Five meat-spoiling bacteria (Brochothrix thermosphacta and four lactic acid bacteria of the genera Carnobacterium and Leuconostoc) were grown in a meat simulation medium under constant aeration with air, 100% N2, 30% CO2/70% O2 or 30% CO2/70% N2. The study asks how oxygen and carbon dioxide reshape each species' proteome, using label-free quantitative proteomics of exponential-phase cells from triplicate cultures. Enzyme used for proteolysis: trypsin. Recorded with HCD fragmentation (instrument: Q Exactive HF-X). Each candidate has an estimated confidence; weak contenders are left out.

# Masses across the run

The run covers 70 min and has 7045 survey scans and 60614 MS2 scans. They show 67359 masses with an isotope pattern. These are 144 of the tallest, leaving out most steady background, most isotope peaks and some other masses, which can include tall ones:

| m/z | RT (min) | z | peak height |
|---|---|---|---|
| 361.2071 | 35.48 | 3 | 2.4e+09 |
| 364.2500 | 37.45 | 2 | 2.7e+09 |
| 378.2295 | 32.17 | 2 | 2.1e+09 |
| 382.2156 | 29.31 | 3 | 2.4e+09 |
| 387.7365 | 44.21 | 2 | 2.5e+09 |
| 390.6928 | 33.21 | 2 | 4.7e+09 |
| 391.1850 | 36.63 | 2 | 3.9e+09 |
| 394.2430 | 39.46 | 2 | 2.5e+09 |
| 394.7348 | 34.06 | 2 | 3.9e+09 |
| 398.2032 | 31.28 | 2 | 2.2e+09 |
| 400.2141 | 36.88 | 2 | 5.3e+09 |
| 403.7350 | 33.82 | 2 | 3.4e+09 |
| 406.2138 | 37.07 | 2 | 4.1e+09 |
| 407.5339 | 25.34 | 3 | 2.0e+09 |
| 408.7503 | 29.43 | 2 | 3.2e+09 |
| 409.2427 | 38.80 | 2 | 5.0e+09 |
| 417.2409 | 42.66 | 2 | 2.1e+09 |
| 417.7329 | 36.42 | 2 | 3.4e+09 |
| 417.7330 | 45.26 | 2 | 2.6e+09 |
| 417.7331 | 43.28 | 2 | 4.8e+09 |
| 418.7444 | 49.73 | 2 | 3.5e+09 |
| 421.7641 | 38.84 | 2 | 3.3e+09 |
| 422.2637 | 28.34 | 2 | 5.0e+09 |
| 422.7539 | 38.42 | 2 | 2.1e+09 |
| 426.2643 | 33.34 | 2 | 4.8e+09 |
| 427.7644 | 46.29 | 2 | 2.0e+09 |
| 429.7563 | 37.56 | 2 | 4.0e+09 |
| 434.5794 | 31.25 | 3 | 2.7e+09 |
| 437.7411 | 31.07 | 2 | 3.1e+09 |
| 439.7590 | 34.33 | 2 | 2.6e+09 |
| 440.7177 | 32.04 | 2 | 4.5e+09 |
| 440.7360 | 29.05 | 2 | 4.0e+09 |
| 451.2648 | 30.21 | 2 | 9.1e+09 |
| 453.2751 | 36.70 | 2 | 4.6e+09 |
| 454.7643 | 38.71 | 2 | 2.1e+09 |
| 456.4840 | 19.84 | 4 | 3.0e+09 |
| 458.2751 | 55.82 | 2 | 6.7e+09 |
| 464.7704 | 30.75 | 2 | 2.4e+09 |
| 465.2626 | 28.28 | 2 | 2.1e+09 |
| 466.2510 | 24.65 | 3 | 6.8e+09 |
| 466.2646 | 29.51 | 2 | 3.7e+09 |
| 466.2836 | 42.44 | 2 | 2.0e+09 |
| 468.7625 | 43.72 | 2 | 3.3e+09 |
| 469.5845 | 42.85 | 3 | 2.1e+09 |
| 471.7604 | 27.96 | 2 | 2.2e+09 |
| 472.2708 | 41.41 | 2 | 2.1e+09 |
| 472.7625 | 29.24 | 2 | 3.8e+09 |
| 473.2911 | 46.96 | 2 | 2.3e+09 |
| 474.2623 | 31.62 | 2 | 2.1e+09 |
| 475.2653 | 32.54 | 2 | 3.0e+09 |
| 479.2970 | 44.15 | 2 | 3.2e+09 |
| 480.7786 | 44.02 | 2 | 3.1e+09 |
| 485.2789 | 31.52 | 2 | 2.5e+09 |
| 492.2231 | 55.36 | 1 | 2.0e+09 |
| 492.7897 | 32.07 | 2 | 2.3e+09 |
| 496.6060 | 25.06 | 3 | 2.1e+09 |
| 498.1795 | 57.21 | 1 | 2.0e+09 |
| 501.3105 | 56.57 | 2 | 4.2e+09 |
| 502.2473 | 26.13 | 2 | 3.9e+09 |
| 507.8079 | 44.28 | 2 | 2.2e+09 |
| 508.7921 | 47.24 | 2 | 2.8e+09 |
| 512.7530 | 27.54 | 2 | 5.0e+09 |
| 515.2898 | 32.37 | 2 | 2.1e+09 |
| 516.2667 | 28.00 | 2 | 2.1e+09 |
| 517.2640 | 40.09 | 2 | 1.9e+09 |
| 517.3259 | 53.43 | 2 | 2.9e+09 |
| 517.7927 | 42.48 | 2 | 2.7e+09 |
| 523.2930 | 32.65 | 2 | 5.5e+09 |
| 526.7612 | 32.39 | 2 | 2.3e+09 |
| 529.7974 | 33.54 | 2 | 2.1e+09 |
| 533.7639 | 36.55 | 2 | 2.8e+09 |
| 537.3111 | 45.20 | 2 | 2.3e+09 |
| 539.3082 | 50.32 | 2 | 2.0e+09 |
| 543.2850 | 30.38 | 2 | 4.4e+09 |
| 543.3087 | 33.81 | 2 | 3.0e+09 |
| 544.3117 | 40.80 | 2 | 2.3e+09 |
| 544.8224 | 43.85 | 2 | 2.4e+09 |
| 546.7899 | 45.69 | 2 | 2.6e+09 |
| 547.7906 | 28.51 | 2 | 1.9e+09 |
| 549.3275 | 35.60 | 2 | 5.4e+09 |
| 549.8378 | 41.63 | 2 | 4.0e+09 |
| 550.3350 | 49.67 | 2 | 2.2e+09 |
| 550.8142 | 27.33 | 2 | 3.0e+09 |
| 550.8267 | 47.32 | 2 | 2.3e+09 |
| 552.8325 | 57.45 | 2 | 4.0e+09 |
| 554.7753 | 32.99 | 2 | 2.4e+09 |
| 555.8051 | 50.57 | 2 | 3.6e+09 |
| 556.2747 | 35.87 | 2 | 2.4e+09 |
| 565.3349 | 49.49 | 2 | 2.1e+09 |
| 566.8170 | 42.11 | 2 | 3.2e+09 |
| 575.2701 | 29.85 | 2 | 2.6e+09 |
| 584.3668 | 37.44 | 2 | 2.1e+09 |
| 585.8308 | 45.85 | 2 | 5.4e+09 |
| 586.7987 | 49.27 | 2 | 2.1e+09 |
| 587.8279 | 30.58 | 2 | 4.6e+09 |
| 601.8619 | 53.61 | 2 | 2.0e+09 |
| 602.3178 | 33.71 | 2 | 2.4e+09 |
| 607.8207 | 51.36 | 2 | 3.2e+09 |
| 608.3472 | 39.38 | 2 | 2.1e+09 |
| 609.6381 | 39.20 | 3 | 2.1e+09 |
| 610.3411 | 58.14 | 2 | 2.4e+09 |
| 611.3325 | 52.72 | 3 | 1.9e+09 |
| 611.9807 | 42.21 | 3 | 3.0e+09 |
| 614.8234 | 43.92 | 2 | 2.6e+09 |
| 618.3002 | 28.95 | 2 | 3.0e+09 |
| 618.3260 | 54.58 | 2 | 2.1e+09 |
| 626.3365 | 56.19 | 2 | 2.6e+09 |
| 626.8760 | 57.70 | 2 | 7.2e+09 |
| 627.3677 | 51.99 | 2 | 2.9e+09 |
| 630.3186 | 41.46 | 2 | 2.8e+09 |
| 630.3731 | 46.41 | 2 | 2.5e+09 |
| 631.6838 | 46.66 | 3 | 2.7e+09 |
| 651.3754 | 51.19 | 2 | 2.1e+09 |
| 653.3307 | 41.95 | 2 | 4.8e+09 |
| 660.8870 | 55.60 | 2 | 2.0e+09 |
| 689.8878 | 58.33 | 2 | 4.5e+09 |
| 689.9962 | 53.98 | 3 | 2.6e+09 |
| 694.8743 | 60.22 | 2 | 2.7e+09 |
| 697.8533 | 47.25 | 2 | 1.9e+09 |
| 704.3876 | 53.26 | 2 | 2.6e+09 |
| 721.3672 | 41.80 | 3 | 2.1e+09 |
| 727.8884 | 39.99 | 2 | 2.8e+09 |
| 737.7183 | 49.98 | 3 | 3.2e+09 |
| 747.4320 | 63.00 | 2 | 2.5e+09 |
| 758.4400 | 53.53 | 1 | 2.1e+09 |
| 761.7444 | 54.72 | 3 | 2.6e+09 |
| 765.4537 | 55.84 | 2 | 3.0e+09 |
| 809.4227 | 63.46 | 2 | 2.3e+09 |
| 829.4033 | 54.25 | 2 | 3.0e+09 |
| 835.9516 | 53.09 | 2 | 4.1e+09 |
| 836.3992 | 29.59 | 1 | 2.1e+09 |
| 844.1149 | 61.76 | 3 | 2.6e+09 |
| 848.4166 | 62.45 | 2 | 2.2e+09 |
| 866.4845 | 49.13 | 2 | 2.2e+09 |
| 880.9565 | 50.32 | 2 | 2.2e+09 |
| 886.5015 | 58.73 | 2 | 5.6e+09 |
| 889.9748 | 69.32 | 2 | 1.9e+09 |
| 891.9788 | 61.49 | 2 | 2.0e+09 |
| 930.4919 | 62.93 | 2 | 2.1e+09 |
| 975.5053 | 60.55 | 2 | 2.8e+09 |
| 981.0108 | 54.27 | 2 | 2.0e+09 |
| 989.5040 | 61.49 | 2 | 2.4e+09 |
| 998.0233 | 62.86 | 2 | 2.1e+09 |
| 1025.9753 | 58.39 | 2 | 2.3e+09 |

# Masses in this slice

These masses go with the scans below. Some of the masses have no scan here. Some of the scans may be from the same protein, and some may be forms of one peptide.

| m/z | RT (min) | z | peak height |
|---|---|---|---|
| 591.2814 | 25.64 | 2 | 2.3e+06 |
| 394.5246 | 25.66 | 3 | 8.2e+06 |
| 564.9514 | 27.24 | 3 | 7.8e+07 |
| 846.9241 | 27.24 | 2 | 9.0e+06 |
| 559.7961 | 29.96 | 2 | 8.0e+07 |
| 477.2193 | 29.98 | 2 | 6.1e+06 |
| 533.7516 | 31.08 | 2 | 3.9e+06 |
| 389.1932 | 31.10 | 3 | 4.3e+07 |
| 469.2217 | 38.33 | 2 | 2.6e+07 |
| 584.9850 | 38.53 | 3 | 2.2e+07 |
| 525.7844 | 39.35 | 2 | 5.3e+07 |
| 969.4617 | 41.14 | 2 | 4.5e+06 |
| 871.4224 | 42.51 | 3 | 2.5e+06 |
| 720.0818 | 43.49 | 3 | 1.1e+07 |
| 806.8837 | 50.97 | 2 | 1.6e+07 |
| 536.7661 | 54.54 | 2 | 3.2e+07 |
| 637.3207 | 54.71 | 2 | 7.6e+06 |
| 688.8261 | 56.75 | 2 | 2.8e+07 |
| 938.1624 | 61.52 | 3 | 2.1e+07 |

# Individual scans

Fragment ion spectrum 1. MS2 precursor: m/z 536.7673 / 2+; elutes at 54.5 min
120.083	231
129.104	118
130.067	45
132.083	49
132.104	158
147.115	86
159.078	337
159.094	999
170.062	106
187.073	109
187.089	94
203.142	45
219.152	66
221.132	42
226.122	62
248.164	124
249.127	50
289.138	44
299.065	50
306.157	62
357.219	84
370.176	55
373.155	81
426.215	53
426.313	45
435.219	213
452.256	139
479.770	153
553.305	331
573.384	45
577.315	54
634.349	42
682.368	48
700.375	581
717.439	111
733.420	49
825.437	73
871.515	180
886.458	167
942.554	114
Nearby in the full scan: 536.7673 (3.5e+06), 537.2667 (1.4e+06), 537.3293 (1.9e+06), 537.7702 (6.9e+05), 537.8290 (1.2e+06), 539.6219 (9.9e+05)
Identified fragments:
147.115  y1
248.164  y2
452.256  y4
553.305  y5
700.375  y6
886.458  y7
187.073  b2
373.155  b3
129.104  y1-H2O
682.368  y6-H2O
435.219  y7-NH3++
159.078  a2
221.132  int(FT-CO)
249.127  int(FT)
120.083  imm F
159.094  imm W
Peptide: DAWFTGFTK, 0.99
Protein: Multimodular transpeptidase-transglycosylase / Penicillin-binding protein 1A/1B (PBP1) (C122C_1838, A0ABP2B1I1)

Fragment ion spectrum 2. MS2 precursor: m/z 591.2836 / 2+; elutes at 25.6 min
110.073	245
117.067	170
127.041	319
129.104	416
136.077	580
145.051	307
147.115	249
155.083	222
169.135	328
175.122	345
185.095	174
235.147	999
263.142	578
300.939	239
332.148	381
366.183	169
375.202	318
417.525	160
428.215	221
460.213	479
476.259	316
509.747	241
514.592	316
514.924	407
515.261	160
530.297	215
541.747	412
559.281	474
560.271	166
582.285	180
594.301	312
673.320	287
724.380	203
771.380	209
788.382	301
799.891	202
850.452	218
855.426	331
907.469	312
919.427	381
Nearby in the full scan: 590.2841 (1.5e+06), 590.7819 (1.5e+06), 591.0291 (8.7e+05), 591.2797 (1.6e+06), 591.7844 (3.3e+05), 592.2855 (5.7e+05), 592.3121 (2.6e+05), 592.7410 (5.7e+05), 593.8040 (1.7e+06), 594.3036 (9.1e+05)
Identified fragments:
147.115  y1
594.301  y6
366.183  y7++
788.382  y8
919.427  y9
460.213  y9++
541.747  y10++
263.142  b2
129.104  y1-H2O
530.297  y6-CH4SO
724.380  y8-CH4SO
855.426  y9-CH4SO
428.215  y9-CH4SO++
509.747  y10-CH4SO++
235.147  a2
559.281  precursor-CH4SO++
582.285  precursor-H2O++
110.073  imm H
136.077  imm Y
Peptide: VYMGHGVSGM[Oxidation]K, 0.99
Protein: Multimodular transpeptidase-transglycosylase / Penicillin-binding protein 1A/1B (PBP1) (C122C_1838, A0ABP2B1I1)

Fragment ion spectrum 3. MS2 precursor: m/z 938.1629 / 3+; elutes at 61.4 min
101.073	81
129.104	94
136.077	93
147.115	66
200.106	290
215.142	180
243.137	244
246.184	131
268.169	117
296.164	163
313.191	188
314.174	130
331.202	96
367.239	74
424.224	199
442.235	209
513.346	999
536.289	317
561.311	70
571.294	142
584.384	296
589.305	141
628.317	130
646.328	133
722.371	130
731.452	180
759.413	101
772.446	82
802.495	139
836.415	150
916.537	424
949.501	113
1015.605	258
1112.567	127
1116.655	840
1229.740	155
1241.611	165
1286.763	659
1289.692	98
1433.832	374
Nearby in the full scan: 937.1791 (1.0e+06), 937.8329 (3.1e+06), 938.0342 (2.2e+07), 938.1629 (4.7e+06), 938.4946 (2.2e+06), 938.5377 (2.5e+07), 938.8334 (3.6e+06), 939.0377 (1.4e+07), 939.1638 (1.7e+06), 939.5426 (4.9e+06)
Identified fragments:
536.289  y4
722.371  y5
836.415  y6
949.501  y7
1112.567  y8
1241.611  y9
1289.692  b13
136.077  imm Y
Peptide: SAGSSIKPLLDYGPAIEYLNWPTYR via the M+1 peak, 0.90
Protein: Multimodular transpeptidase-transglycosylase / Penicillin-binding protein 1A/1B (PBP1) (C122C_1838, A0ABP2B1I1)

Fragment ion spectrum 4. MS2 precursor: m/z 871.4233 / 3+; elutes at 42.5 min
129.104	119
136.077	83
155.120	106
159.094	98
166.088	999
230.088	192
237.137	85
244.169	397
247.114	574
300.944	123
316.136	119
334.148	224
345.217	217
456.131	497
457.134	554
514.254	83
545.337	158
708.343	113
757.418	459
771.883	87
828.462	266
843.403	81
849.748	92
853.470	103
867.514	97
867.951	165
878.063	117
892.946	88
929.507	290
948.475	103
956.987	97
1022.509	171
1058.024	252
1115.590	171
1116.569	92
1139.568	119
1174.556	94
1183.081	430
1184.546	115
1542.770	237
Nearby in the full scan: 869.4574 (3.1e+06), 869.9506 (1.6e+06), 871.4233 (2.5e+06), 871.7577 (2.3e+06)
Identified fragments:
244.169  y2
345.217  y3
545.337  y5
757.418  y7
828.462  y8
929.507  y9
1115.590  y10
1542.770  y14
771.883  y14++
892.946  y16++
956.987  y17++
1022.509  y18++
1058.024  y19++
1139.568  y20++
1183.081  y21++
247.114  b2
334.148  b3
1184.546  b21++
129.104  y1-H2O
948.475  y17-NH3++
1174.556  y21-NH3++
316.136  b3-H2O
514.254  int(PDTVT)
136.077  imm Y
159.094  imm W
Peptide: VM[Oxidation]SYAMQNKPNTDWTAPDTVTPK via the M+1 peak, 0.99
Protein: Multimodular transpeptidase-transglycosylase / Penicillin-binding protein 1A/1B (PBP1) (C122C_1838, A0ABP2B1I1)

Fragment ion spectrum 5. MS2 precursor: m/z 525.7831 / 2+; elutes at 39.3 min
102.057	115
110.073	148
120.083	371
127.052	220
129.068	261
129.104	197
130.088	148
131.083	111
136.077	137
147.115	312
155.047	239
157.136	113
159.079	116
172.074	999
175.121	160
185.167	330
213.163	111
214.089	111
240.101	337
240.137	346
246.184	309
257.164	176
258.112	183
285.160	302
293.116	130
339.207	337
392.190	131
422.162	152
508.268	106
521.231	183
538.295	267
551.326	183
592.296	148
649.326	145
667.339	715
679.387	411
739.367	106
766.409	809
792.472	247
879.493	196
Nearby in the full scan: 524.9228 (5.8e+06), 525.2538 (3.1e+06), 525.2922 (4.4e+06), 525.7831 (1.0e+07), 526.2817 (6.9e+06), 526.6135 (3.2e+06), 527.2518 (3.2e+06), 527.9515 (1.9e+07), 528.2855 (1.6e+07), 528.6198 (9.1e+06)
Identified fragments:
147.115  y1
246.184  y2
538.295  y4
667.339  y5
766.409  y6
879.493  y7
172.074  b2
285.160  b3
129.104  y1-H2O
130.088  y1-NH3
649.326  y5-H2O
155.047  b2-NH3
257.164  a3
185.167  int(IV-CO)
213.163  int(IV)
293.116  int(EY)
392.190  int(VEY)
422.162  int(EYE)
521.231  int(VEYE)
102.057  imm E
136.077  imm Y
Peptide: GNIVEYEVK, 0.99
Protein: Multimodular transpeptidase-transglycosylase / Penicillin-binding protein 1A/1B (PBP1) (C122C_1838, A0ABP2B1I1)

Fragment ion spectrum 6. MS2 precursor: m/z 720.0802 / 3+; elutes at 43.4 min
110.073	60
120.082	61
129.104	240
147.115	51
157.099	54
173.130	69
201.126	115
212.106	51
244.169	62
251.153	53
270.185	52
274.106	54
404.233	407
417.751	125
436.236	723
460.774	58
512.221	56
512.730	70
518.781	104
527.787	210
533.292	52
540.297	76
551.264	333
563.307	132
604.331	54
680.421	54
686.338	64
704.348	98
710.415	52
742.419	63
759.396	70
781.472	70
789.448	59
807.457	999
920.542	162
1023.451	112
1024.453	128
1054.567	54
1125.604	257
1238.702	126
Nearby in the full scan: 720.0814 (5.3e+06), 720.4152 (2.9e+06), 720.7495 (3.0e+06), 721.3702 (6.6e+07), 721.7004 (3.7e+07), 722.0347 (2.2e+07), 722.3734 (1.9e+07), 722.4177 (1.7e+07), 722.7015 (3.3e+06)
Identified fragments:
147.115  y1
540.297  y5
807.457  y8
404.233  y8++
920.542  y9
460.774  y9++
157.099  b2
270.185  b3
680.421  b7
781.472  b8
1054.567  b11
527.787  b11++
1125.604  b12
563.307  b12++
1238.702  b13
417.751  b9-H2O++
518.781  b11-H2O++
129.104  a2
212.106  int(PN)
251.153  int(LH)
274.106  int(ASD)
436.236  int(GLHQ)
533.292  int(PGLHQ)
604.331  int(PGLHQA)
110.073  imm H
Peptide: GVIKPNATASDAIIPGLHQAGK, 0.90
Protein: Multimodular transpeptidase-transglycosylase / Penicillin-binding protein 1A/1B (PBP1) (C122C_1838, A0ABP2B1I1)

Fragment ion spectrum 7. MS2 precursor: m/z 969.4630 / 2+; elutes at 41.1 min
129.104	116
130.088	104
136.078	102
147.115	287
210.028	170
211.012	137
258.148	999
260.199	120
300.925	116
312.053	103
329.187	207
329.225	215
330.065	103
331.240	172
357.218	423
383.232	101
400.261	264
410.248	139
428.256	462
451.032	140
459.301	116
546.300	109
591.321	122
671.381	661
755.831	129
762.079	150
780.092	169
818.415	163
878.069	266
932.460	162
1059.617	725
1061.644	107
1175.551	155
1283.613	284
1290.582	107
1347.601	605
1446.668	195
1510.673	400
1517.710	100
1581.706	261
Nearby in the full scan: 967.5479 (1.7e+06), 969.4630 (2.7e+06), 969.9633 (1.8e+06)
Identified fragments:
147.115  y1
260.199  y2
331.240  y3
459.301  y4
671.381  y6
818.415  y7
932.460  y8
1175.551  y10
1290.582  y11
1347.601  y12
1510.673  y13
755.831  y13++
1581.706  y14
258.148  b3
357.218  b4
428.256  b5
591.321  b6
129.104  y1-H2O
130.088  y1-NH3
1446.668  y13-CH4SO
1517.710  y14-CH4SO
410.248  b5-H2O
329.225  a4
400.261  a5
136.078  imm Y
Peptide: SGLVAYGDNENM[Oxidation]PDQAIK, 0.99
Protein: Multimodular transpeptidase-transglycosylase / Penicillin-binding protein 1A/1B (PBP1) (C122C_1838, A0ABP2B1I1)

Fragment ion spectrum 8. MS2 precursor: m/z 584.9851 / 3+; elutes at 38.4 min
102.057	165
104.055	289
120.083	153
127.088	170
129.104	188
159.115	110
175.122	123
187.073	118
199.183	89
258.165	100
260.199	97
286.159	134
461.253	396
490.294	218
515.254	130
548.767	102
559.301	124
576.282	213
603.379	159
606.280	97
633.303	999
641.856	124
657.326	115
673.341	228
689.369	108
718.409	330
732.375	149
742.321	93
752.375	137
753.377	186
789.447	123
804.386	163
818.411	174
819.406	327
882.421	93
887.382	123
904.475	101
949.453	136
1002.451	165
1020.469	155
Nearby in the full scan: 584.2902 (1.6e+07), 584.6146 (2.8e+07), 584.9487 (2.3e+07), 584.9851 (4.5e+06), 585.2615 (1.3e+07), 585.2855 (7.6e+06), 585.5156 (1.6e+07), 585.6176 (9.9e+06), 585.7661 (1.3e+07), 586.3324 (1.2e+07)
Identified fragments:
175.122  y1
641.856  y12++
752.375  b14-NH3++
Peptide: NNQILQATNHATLTGR via the M+1 peak, 0.25
Protein: Multimodular transpeptidase-transglycosylase / Penicillin-binding protein 1A/1B (PBP1) (C122C_1838, A0ABP2B1I1), if the peptide is right

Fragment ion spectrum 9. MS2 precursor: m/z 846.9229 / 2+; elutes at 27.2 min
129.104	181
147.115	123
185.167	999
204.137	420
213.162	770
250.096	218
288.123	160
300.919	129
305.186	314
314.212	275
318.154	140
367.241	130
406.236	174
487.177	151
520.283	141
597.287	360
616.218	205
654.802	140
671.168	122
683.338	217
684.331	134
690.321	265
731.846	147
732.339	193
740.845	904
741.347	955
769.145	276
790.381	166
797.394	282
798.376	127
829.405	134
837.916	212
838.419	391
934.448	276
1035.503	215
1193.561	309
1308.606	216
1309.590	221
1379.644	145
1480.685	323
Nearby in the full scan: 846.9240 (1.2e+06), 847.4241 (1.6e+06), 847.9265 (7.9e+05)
Identified fragments:
147.115  y1
204.137  y2
305.186  y3
406.236  y4
520.283  y5
683.338  y6
797.394  y7
934.448  y8
1035.503  y9
1193.561  y11
597.287  y11++
1308.606  y12
654.802  y12++
1379.644  y13
690.321  y13++
1480.685  y14
740.845  y14++
790.381  y15++
213.162  b2
314.212  b3
129.104  y1-H2O
731.846  y14-H2O++
732.339  y14-NH3++
367.241  b4-H2O
185.167  a2
837.916  precursor-H2O++
838.419  precursor-NH3++
288.123  int(TAD)
741.347  y14++ isotope
Peptide: IVTADGTTHNYNTTGK, 0.99
Protein: Multimodular transpeptidase-transglycosylase / Penicillin-binding protein 1A/1B (PBP1) (C122C_1838, A0ABP2B1I1)

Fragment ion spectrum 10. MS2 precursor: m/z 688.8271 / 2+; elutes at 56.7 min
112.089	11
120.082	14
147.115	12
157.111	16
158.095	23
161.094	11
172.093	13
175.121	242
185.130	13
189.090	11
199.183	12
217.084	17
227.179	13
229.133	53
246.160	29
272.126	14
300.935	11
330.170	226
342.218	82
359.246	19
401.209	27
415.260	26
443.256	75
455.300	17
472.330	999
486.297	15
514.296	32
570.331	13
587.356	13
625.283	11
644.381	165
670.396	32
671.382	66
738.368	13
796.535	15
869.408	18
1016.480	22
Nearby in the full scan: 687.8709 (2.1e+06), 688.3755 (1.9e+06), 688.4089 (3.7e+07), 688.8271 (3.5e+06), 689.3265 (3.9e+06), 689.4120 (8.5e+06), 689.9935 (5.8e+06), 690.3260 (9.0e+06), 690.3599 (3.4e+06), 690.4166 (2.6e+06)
Identified fragments:
147.115  y1
869.408  y7
1016.480  y8
189.090  b2
272.126  b3-H2O
161.094  a2
120.082  imm F
Peptide: TSTAFMLTDMMK, 0.90
Protein: Multimodular transpeptidase-transglycosylase / Penicillin-binding protein 1A/1B (PBP1) (C122C_1838, A0ABP2B1I1)

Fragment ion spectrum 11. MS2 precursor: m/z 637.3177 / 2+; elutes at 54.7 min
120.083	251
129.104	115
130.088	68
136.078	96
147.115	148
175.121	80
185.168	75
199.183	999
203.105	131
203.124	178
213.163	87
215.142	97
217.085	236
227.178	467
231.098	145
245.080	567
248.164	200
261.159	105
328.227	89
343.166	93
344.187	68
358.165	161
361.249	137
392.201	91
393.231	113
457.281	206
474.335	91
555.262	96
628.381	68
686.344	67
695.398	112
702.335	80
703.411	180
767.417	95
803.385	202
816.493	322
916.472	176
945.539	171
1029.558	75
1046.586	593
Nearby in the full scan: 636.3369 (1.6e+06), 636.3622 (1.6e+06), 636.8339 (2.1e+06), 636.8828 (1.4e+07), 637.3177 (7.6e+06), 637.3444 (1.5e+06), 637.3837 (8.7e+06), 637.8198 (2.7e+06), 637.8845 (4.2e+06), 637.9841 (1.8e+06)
Identified fragments:
147.115  y1
261.159  y2
392.201  y3
555.262  y4
702.335  y5
803.385  y6
916.472  y7
1029.558  y8
245.080  b2
358.165  b3
129.104  y1-H2O
130.088  y1-NH3
217.085  a2
328.227  int(ILT)
120.083  imm F
136.078  imm Y
Peptide: DEILTFYMNK, 0.99
Protein: Multimodular transpeptidase-transglycosylase / Penicillin-binding protein 1A/1B (PBP1) (C122C_1838, A0ABP2B1I1)

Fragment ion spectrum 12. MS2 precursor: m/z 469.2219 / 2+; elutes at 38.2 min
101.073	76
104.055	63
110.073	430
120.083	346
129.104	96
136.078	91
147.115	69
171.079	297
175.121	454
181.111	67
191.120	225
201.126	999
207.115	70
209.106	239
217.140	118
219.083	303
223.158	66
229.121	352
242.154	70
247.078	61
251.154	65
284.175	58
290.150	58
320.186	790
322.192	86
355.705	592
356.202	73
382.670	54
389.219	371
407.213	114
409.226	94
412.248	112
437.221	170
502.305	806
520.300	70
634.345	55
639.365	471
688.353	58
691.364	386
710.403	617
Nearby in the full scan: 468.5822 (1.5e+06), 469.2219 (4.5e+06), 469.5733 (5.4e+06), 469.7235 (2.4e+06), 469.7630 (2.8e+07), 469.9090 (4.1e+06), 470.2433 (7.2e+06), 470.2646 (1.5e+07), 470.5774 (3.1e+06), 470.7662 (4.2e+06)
Identified fragments:
175.121  y1
407.213  y3
520.300  y4
634.345  y5
691.364  y6
247.078  b2
219.083  a2
104.055  imm M
Peptide: DMGNITMR, 0.99
Protein: Multimodular transpeptidase-transglycosylase / Penicillin-binding protein 1A/1B (PBP1) (C122C_1838, A0ABP2B1I1)
Likely interfering peptide: DIAHIVDR (2+, m/z 469.76): b2 229.121, y2 290.150, y3 389.219, b4 437.221, y4 502.305, y5 639.365, y6 710.403

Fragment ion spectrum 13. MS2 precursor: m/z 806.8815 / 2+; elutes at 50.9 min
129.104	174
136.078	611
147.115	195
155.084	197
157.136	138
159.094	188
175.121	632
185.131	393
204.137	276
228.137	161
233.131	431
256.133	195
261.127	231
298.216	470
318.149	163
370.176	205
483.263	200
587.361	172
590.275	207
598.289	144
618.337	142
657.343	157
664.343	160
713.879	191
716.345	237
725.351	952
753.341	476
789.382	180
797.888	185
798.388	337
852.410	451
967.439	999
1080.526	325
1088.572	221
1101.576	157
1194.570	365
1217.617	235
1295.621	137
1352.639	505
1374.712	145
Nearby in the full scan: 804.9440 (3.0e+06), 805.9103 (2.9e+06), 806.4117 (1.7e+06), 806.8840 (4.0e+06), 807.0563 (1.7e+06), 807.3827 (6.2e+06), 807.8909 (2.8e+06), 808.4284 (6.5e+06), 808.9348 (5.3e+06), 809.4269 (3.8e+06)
Identified fragments:
175.121  y1
590.275  y4
753.341  y5
852.410  y6
967.439  y7
1080.526  y8
1194.570  y9
1295.621  y10
1352.639  y11
725.351  y12++
261.127  b2
318.149  b3
716.345  y12-H2O++
233.131  a2
155.084  int(PG)
228.137  int(NI)
256.133  int(PGT)
370.176  int(PGTN)
483.263  int(PGTNI)
598.289  int(PGTNID)
136.078  imm Y
159.094  imm W
Peptide: YPGTNIDVYNWDR, 0.99
Protein: Multimodular transpeptidase-transglycosylase / Penicillin-binding protein 1A/1B (PBP1) (C122C_1838, A0ABP2B1I1)
Likely interfering peptide: ALLVESEDAVAQQIK (2+, m/z 807.45): y1 147.115, b2 185.131, b3 298.216, y5 587.361, y10 1088.572, y11 1217.617

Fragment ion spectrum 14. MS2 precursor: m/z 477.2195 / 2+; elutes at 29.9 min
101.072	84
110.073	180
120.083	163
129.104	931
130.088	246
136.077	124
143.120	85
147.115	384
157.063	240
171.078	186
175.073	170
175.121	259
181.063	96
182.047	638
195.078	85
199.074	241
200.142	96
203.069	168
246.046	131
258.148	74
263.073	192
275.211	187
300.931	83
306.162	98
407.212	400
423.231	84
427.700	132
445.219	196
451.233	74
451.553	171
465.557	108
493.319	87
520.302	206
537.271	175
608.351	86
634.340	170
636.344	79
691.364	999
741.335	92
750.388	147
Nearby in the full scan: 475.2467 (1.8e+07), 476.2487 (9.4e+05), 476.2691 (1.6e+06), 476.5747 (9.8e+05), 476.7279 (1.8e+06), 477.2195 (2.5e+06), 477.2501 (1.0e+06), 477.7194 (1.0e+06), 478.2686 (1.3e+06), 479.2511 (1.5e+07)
Relative to scan 12, this peptide measures about 16.00 Da heavier. Shared peaks include scan 12's y1, y3, y4, y5 and y6. Shifted by that mass: scan 12's b2 to 263.073.
Identified fragments:
175.121  y1
306.162  y2
407.212  y3
520.302  y4
634.340  y5
691.364  y6
263.073  b2
199.074  b2-CH4SO
445.219  precursor-CH4SO++
Peptide: DM[Oxidation]GNITMR, 0.99
Protein: Multimodular transpeptidase-transglycosylase / Penicillin-binding protein 1A/1B (PBP1) (C122C_1838, A0ABP2B1I1)
Likely interfering peptide: SDNVNFEK (2+, m/z 476.73): y1 147.115, b2 203.069, y3 423.231, y4 537.271, y5 636.344, y6 750.388

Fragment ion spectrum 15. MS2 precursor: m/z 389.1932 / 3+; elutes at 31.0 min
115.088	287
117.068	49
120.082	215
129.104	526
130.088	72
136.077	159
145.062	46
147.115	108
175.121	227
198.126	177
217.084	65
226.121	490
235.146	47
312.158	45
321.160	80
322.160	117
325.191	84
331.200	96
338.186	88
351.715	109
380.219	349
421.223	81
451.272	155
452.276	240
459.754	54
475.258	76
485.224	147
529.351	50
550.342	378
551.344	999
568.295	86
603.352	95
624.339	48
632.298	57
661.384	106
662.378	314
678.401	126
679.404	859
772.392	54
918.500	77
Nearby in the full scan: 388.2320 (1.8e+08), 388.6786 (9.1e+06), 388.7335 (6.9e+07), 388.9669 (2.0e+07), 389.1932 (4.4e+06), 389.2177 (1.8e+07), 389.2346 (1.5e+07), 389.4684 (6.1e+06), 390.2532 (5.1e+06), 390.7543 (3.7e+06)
Identified fragments:
147.115  y1
772.392  y8
129.104  y1-H2O
130.088  y1-NH3
235.146  a2
136.077  imm Y
Peptide: VYMGHGVSGMK, 0.60
Protein: Multimodular transpeptidase-transglycosylase / Penicillin-binding protein 1A/1B (PBP1) (C122C_1838, A0ABP2B1I1), if the peptide is right

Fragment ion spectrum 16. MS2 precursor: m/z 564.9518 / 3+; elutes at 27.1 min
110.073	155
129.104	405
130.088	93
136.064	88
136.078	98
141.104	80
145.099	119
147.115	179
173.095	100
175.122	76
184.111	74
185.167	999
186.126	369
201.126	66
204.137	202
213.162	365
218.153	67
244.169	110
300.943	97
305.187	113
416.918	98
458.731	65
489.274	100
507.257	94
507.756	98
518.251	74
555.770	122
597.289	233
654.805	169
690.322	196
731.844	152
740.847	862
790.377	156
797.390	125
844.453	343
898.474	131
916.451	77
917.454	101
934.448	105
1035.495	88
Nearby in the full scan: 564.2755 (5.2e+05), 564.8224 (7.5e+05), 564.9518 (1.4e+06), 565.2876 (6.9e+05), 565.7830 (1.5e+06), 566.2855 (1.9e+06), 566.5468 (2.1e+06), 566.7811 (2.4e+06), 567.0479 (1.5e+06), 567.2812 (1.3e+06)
Same neutral mass as scan 9, in a different charge state and at about the same time. The peaks in common include that scan's y7, y8, y9, y11++, y12++, y13++, y14++ and y15++.
Identified fragments:
147.115  y1
204.137  y2
305.187  y3
797.390  y7
934.448  y8
1035.495  y9
518.251  y9++
597.289  y11++
654.805  y12++
690.322  y13++
740.847  y14++
790.377  y15++
213.162  b2
129.104  y1-H2O
130.088  y1-NH3
186.126  y2-H2O
731.844  y14-H2O++
185.167  a2
145.099  int(TA-CO)
173.095  int(TA)
201.126  int(VT)
110.073  imm H
136.078  imm Y
Peptide: IVTADGTTHNYNTTGK, 0.99
Protein: Multimodular transpeptidase-transglycosylase / Penicillin-binding protein 1A/1B (PBP1) (C122C_1838, A0ABP2B1I1)

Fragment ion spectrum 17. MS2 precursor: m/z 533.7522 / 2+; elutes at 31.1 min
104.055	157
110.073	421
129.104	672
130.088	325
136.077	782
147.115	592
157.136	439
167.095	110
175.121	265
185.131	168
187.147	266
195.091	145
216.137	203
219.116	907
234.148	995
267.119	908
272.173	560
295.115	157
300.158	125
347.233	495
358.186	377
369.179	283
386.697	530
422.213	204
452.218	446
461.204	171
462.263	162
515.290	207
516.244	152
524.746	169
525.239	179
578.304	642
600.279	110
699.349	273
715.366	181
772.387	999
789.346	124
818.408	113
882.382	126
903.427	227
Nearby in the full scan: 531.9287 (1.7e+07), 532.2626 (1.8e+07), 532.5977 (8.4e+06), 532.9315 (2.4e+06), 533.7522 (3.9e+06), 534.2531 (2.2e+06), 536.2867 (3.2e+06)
Identified fragments:
147.115  y1
422.213  y4
578.304  y6
715.366  y7
358.186  y7++
772.387  y8
386.697  y8++
903.427  y9
452.218  y9++
295.115  b2
789.346  b8
129.104  y1-H2O
130.088  y1-NH3
267.119  a2
524.746  precursor-H2O++
525.239  precursor-NH3++
167.095  int(GH-CO)
195.091  int(GH)
104.055  imm M
110.073  imm H
136.077  imm Y
Peptide: YMGHGVSGMK, 0.99
Protein: Multimodular transpeptidase-transglycosylase / Penicillin-binding protein 1A/1B (PBP1) (C122C_1838, A0ABP2B1I1)

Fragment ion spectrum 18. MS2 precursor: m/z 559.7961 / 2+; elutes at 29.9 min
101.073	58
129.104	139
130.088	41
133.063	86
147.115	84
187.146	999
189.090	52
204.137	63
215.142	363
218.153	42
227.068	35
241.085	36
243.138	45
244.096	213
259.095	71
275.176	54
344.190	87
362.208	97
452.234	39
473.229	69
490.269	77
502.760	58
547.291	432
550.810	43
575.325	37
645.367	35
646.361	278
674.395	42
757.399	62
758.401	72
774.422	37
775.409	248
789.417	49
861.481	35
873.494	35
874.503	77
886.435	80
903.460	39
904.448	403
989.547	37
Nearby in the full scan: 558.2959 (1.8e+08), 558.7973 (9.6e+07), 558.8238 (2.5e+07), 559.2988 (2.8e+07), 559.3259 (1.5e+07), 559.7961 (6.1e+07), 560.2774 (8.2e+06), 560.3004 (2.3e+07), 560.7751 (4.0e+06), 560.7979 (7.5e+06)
Identified fragments:
147.115  y1
204.137  y2
275.176  y3
362.208  y4
490.269  y6
547.291  y7
646.361  y8
775.409  y9
904.448  y10
215.142  b2
344.190  b3
473.229  b4
129.104  y1-H2O
130.088  y1-NH3
757.399  y9-H2O
886.435  y10-H2O
187.146  a2
241.085  int(EE-H2O)
243.138  int(LE)
259.095  int(EE)
Peptide: TLEEVGGASAGK, 0.99
Protein: Multimodular transpeptidase-transglycosylase / Penicillin-binding protein 1A/1B (PBP1) (C122C_1838, A0ABP2B1I1)

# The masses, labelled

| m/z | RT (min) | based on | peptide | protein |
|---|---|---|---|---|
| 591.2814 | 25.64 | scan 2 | VYMGHGVSGM[Oxidation]K | Multimodular transpeptidase-transglycosylase / Penicillin-binding protein 1A/1B (PBP1) (A0ABP2B1I1) |
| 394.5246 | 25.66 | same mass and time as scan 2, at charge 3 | VYMGHGVSGM[Oxidation]K | Multimodular transpeptidase-transglycosylase / Penicillin-binding protein 1A/1B (PBP1) (A0ABP2B1I1) |
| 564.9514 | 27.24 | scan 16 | IVTADGTTHNYNTTGK | Multimodular transpeptidase-transglycosylase / Penicillin-binding protein 1A/1B (PBP1) (A0ABP2B1I1) |
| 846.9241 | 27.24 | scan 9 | IVTADGTTHNYNTTGK | Multimodular transpeptidase-transglycosylase / Penicillin-binding protein 1A/1B (PBP1) (A0ABP2B1I1) |
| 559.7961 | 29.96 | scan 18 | TLEEVGGASAGK | Multimodular transpeptidase-transglycosylase / Penicillin-binding protein 1A/1B (PBP1) (A0ABP2B1I1) |
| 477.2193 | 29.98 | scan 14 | DM[Oxidation]GNITMR | Multimodular transpeptidase-transglycosylase / Penicillin-binding protein 1A/1B (PBP1) (A0ABP2B1I1) |
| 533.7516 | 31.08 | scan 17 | YMGHGVSGMK | Multimodular transpeptidase-transglycosylase / Penicillin-binding protein 1A/1B (PBP1) (A0ABP2B1I1) |
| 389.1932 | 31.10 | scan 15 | VYMGHGVSGMK (uncertain) | Multimodular transpeptidase-transglycosylase / Penicillin-binding protein 1A/1B (PBP1) (A0ABP2B1I1), if the peptide is right |
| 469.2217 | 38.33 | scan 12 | DMGNITMR | Multimodular transpeptidase-transglycosylase / Penicillin-binding protein 1A/1B (PBP1) (A0ABP2B1I1) |
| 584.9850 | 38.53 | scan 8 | NNQILQATNHATLTGR via the M+1 peak (only a guess) | Multimodular transpeptidase-transglycosylase / Penicillin-binding protein 1A/1B (PBP1) (A0ABP2B1I1), if the peptide is right |
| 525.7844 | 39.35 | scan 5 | GNIVEYEVK | Multimodular transpeptidase-transglycosylase / Penicillin-binding protein 1A/1B (PBP1) (A0ABP2B1I1) |
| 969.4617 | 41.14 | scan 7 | SGLVAYGDNENM[Oxidation]PDQAIK | Multimodular transpeptidase-transglycosylase / Penicillin-binding protein 1A/1B (PBP1) (A0ABP2B1I1) |
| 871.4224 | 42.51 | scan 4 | VM[Oxidation]SYAMQNKPNTDWTAPDTVTPK via the M+1 peak | Multimodular transpeptidase-transglycosylase / Penicillin-binding protein 1A/1B (PBP1) (A0ABP2B1I1) |
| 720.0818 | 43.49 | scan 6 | GVIKPNATASDAIIPGLHQAGK | Multimodular transpeptidase-transglycosylase / Penicillin-binding protein 1A/1B (PBP1) (A0ABP2B1I1) |
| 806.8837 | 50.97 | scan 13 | YPGTNIDVYNWDR | Multimodular transpeptidase-transglycosylase / Penicillin-binding protein 1A/1B (PBP1) (A0ABP2B1I1) |
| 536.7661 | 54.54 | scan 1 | DAWFTGFTK | Multimodular transpeptidase-transglycosylase / Penicillin-binding protein 1A/1B (PBP1) (A0ABP2B1I1) |
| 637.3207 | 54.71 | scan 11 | DEILTFYMNK | Multimodular transpeptidase-transglycosylase / Penicillin-binding protein 1A/1B (PBP1) (A0ABP2B1I1) |
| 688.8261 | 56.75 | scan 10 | TSTAFMLTDMMK | Multimodular transpeptidase-transglycosylase / Penicillin-binding protein 1A/1B (PBP1) (A0ABP2B1I1) |
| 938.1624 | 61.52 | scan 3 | SAGSSIKPLLDYGPAIEYLNWPTYR via the M+1 peak | Multimodular transpeptidase-transglycosylase / Penicillin-binding protein 1A/1B (PBP1) (A0ABP2B1I1) |

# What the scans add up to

- Scans 1, 2, 3, 4, 5, 6, 7, 9, 10, 11, 12, 13, 14, 16, 17 and 18: 14 peptides of Multimodular transpeptidase-transglycosylase / Penicillin-binding protein 1A/1B (PBP1) (C122C_1838, A0ABP2B1I1). These scans cover residues 203-223, 407-431, 440-452, 454-461, 475-486, 536-551, 556-616, 649-671 and 674-682 of its 722 residues. Scans 8 and 15 may belong here too.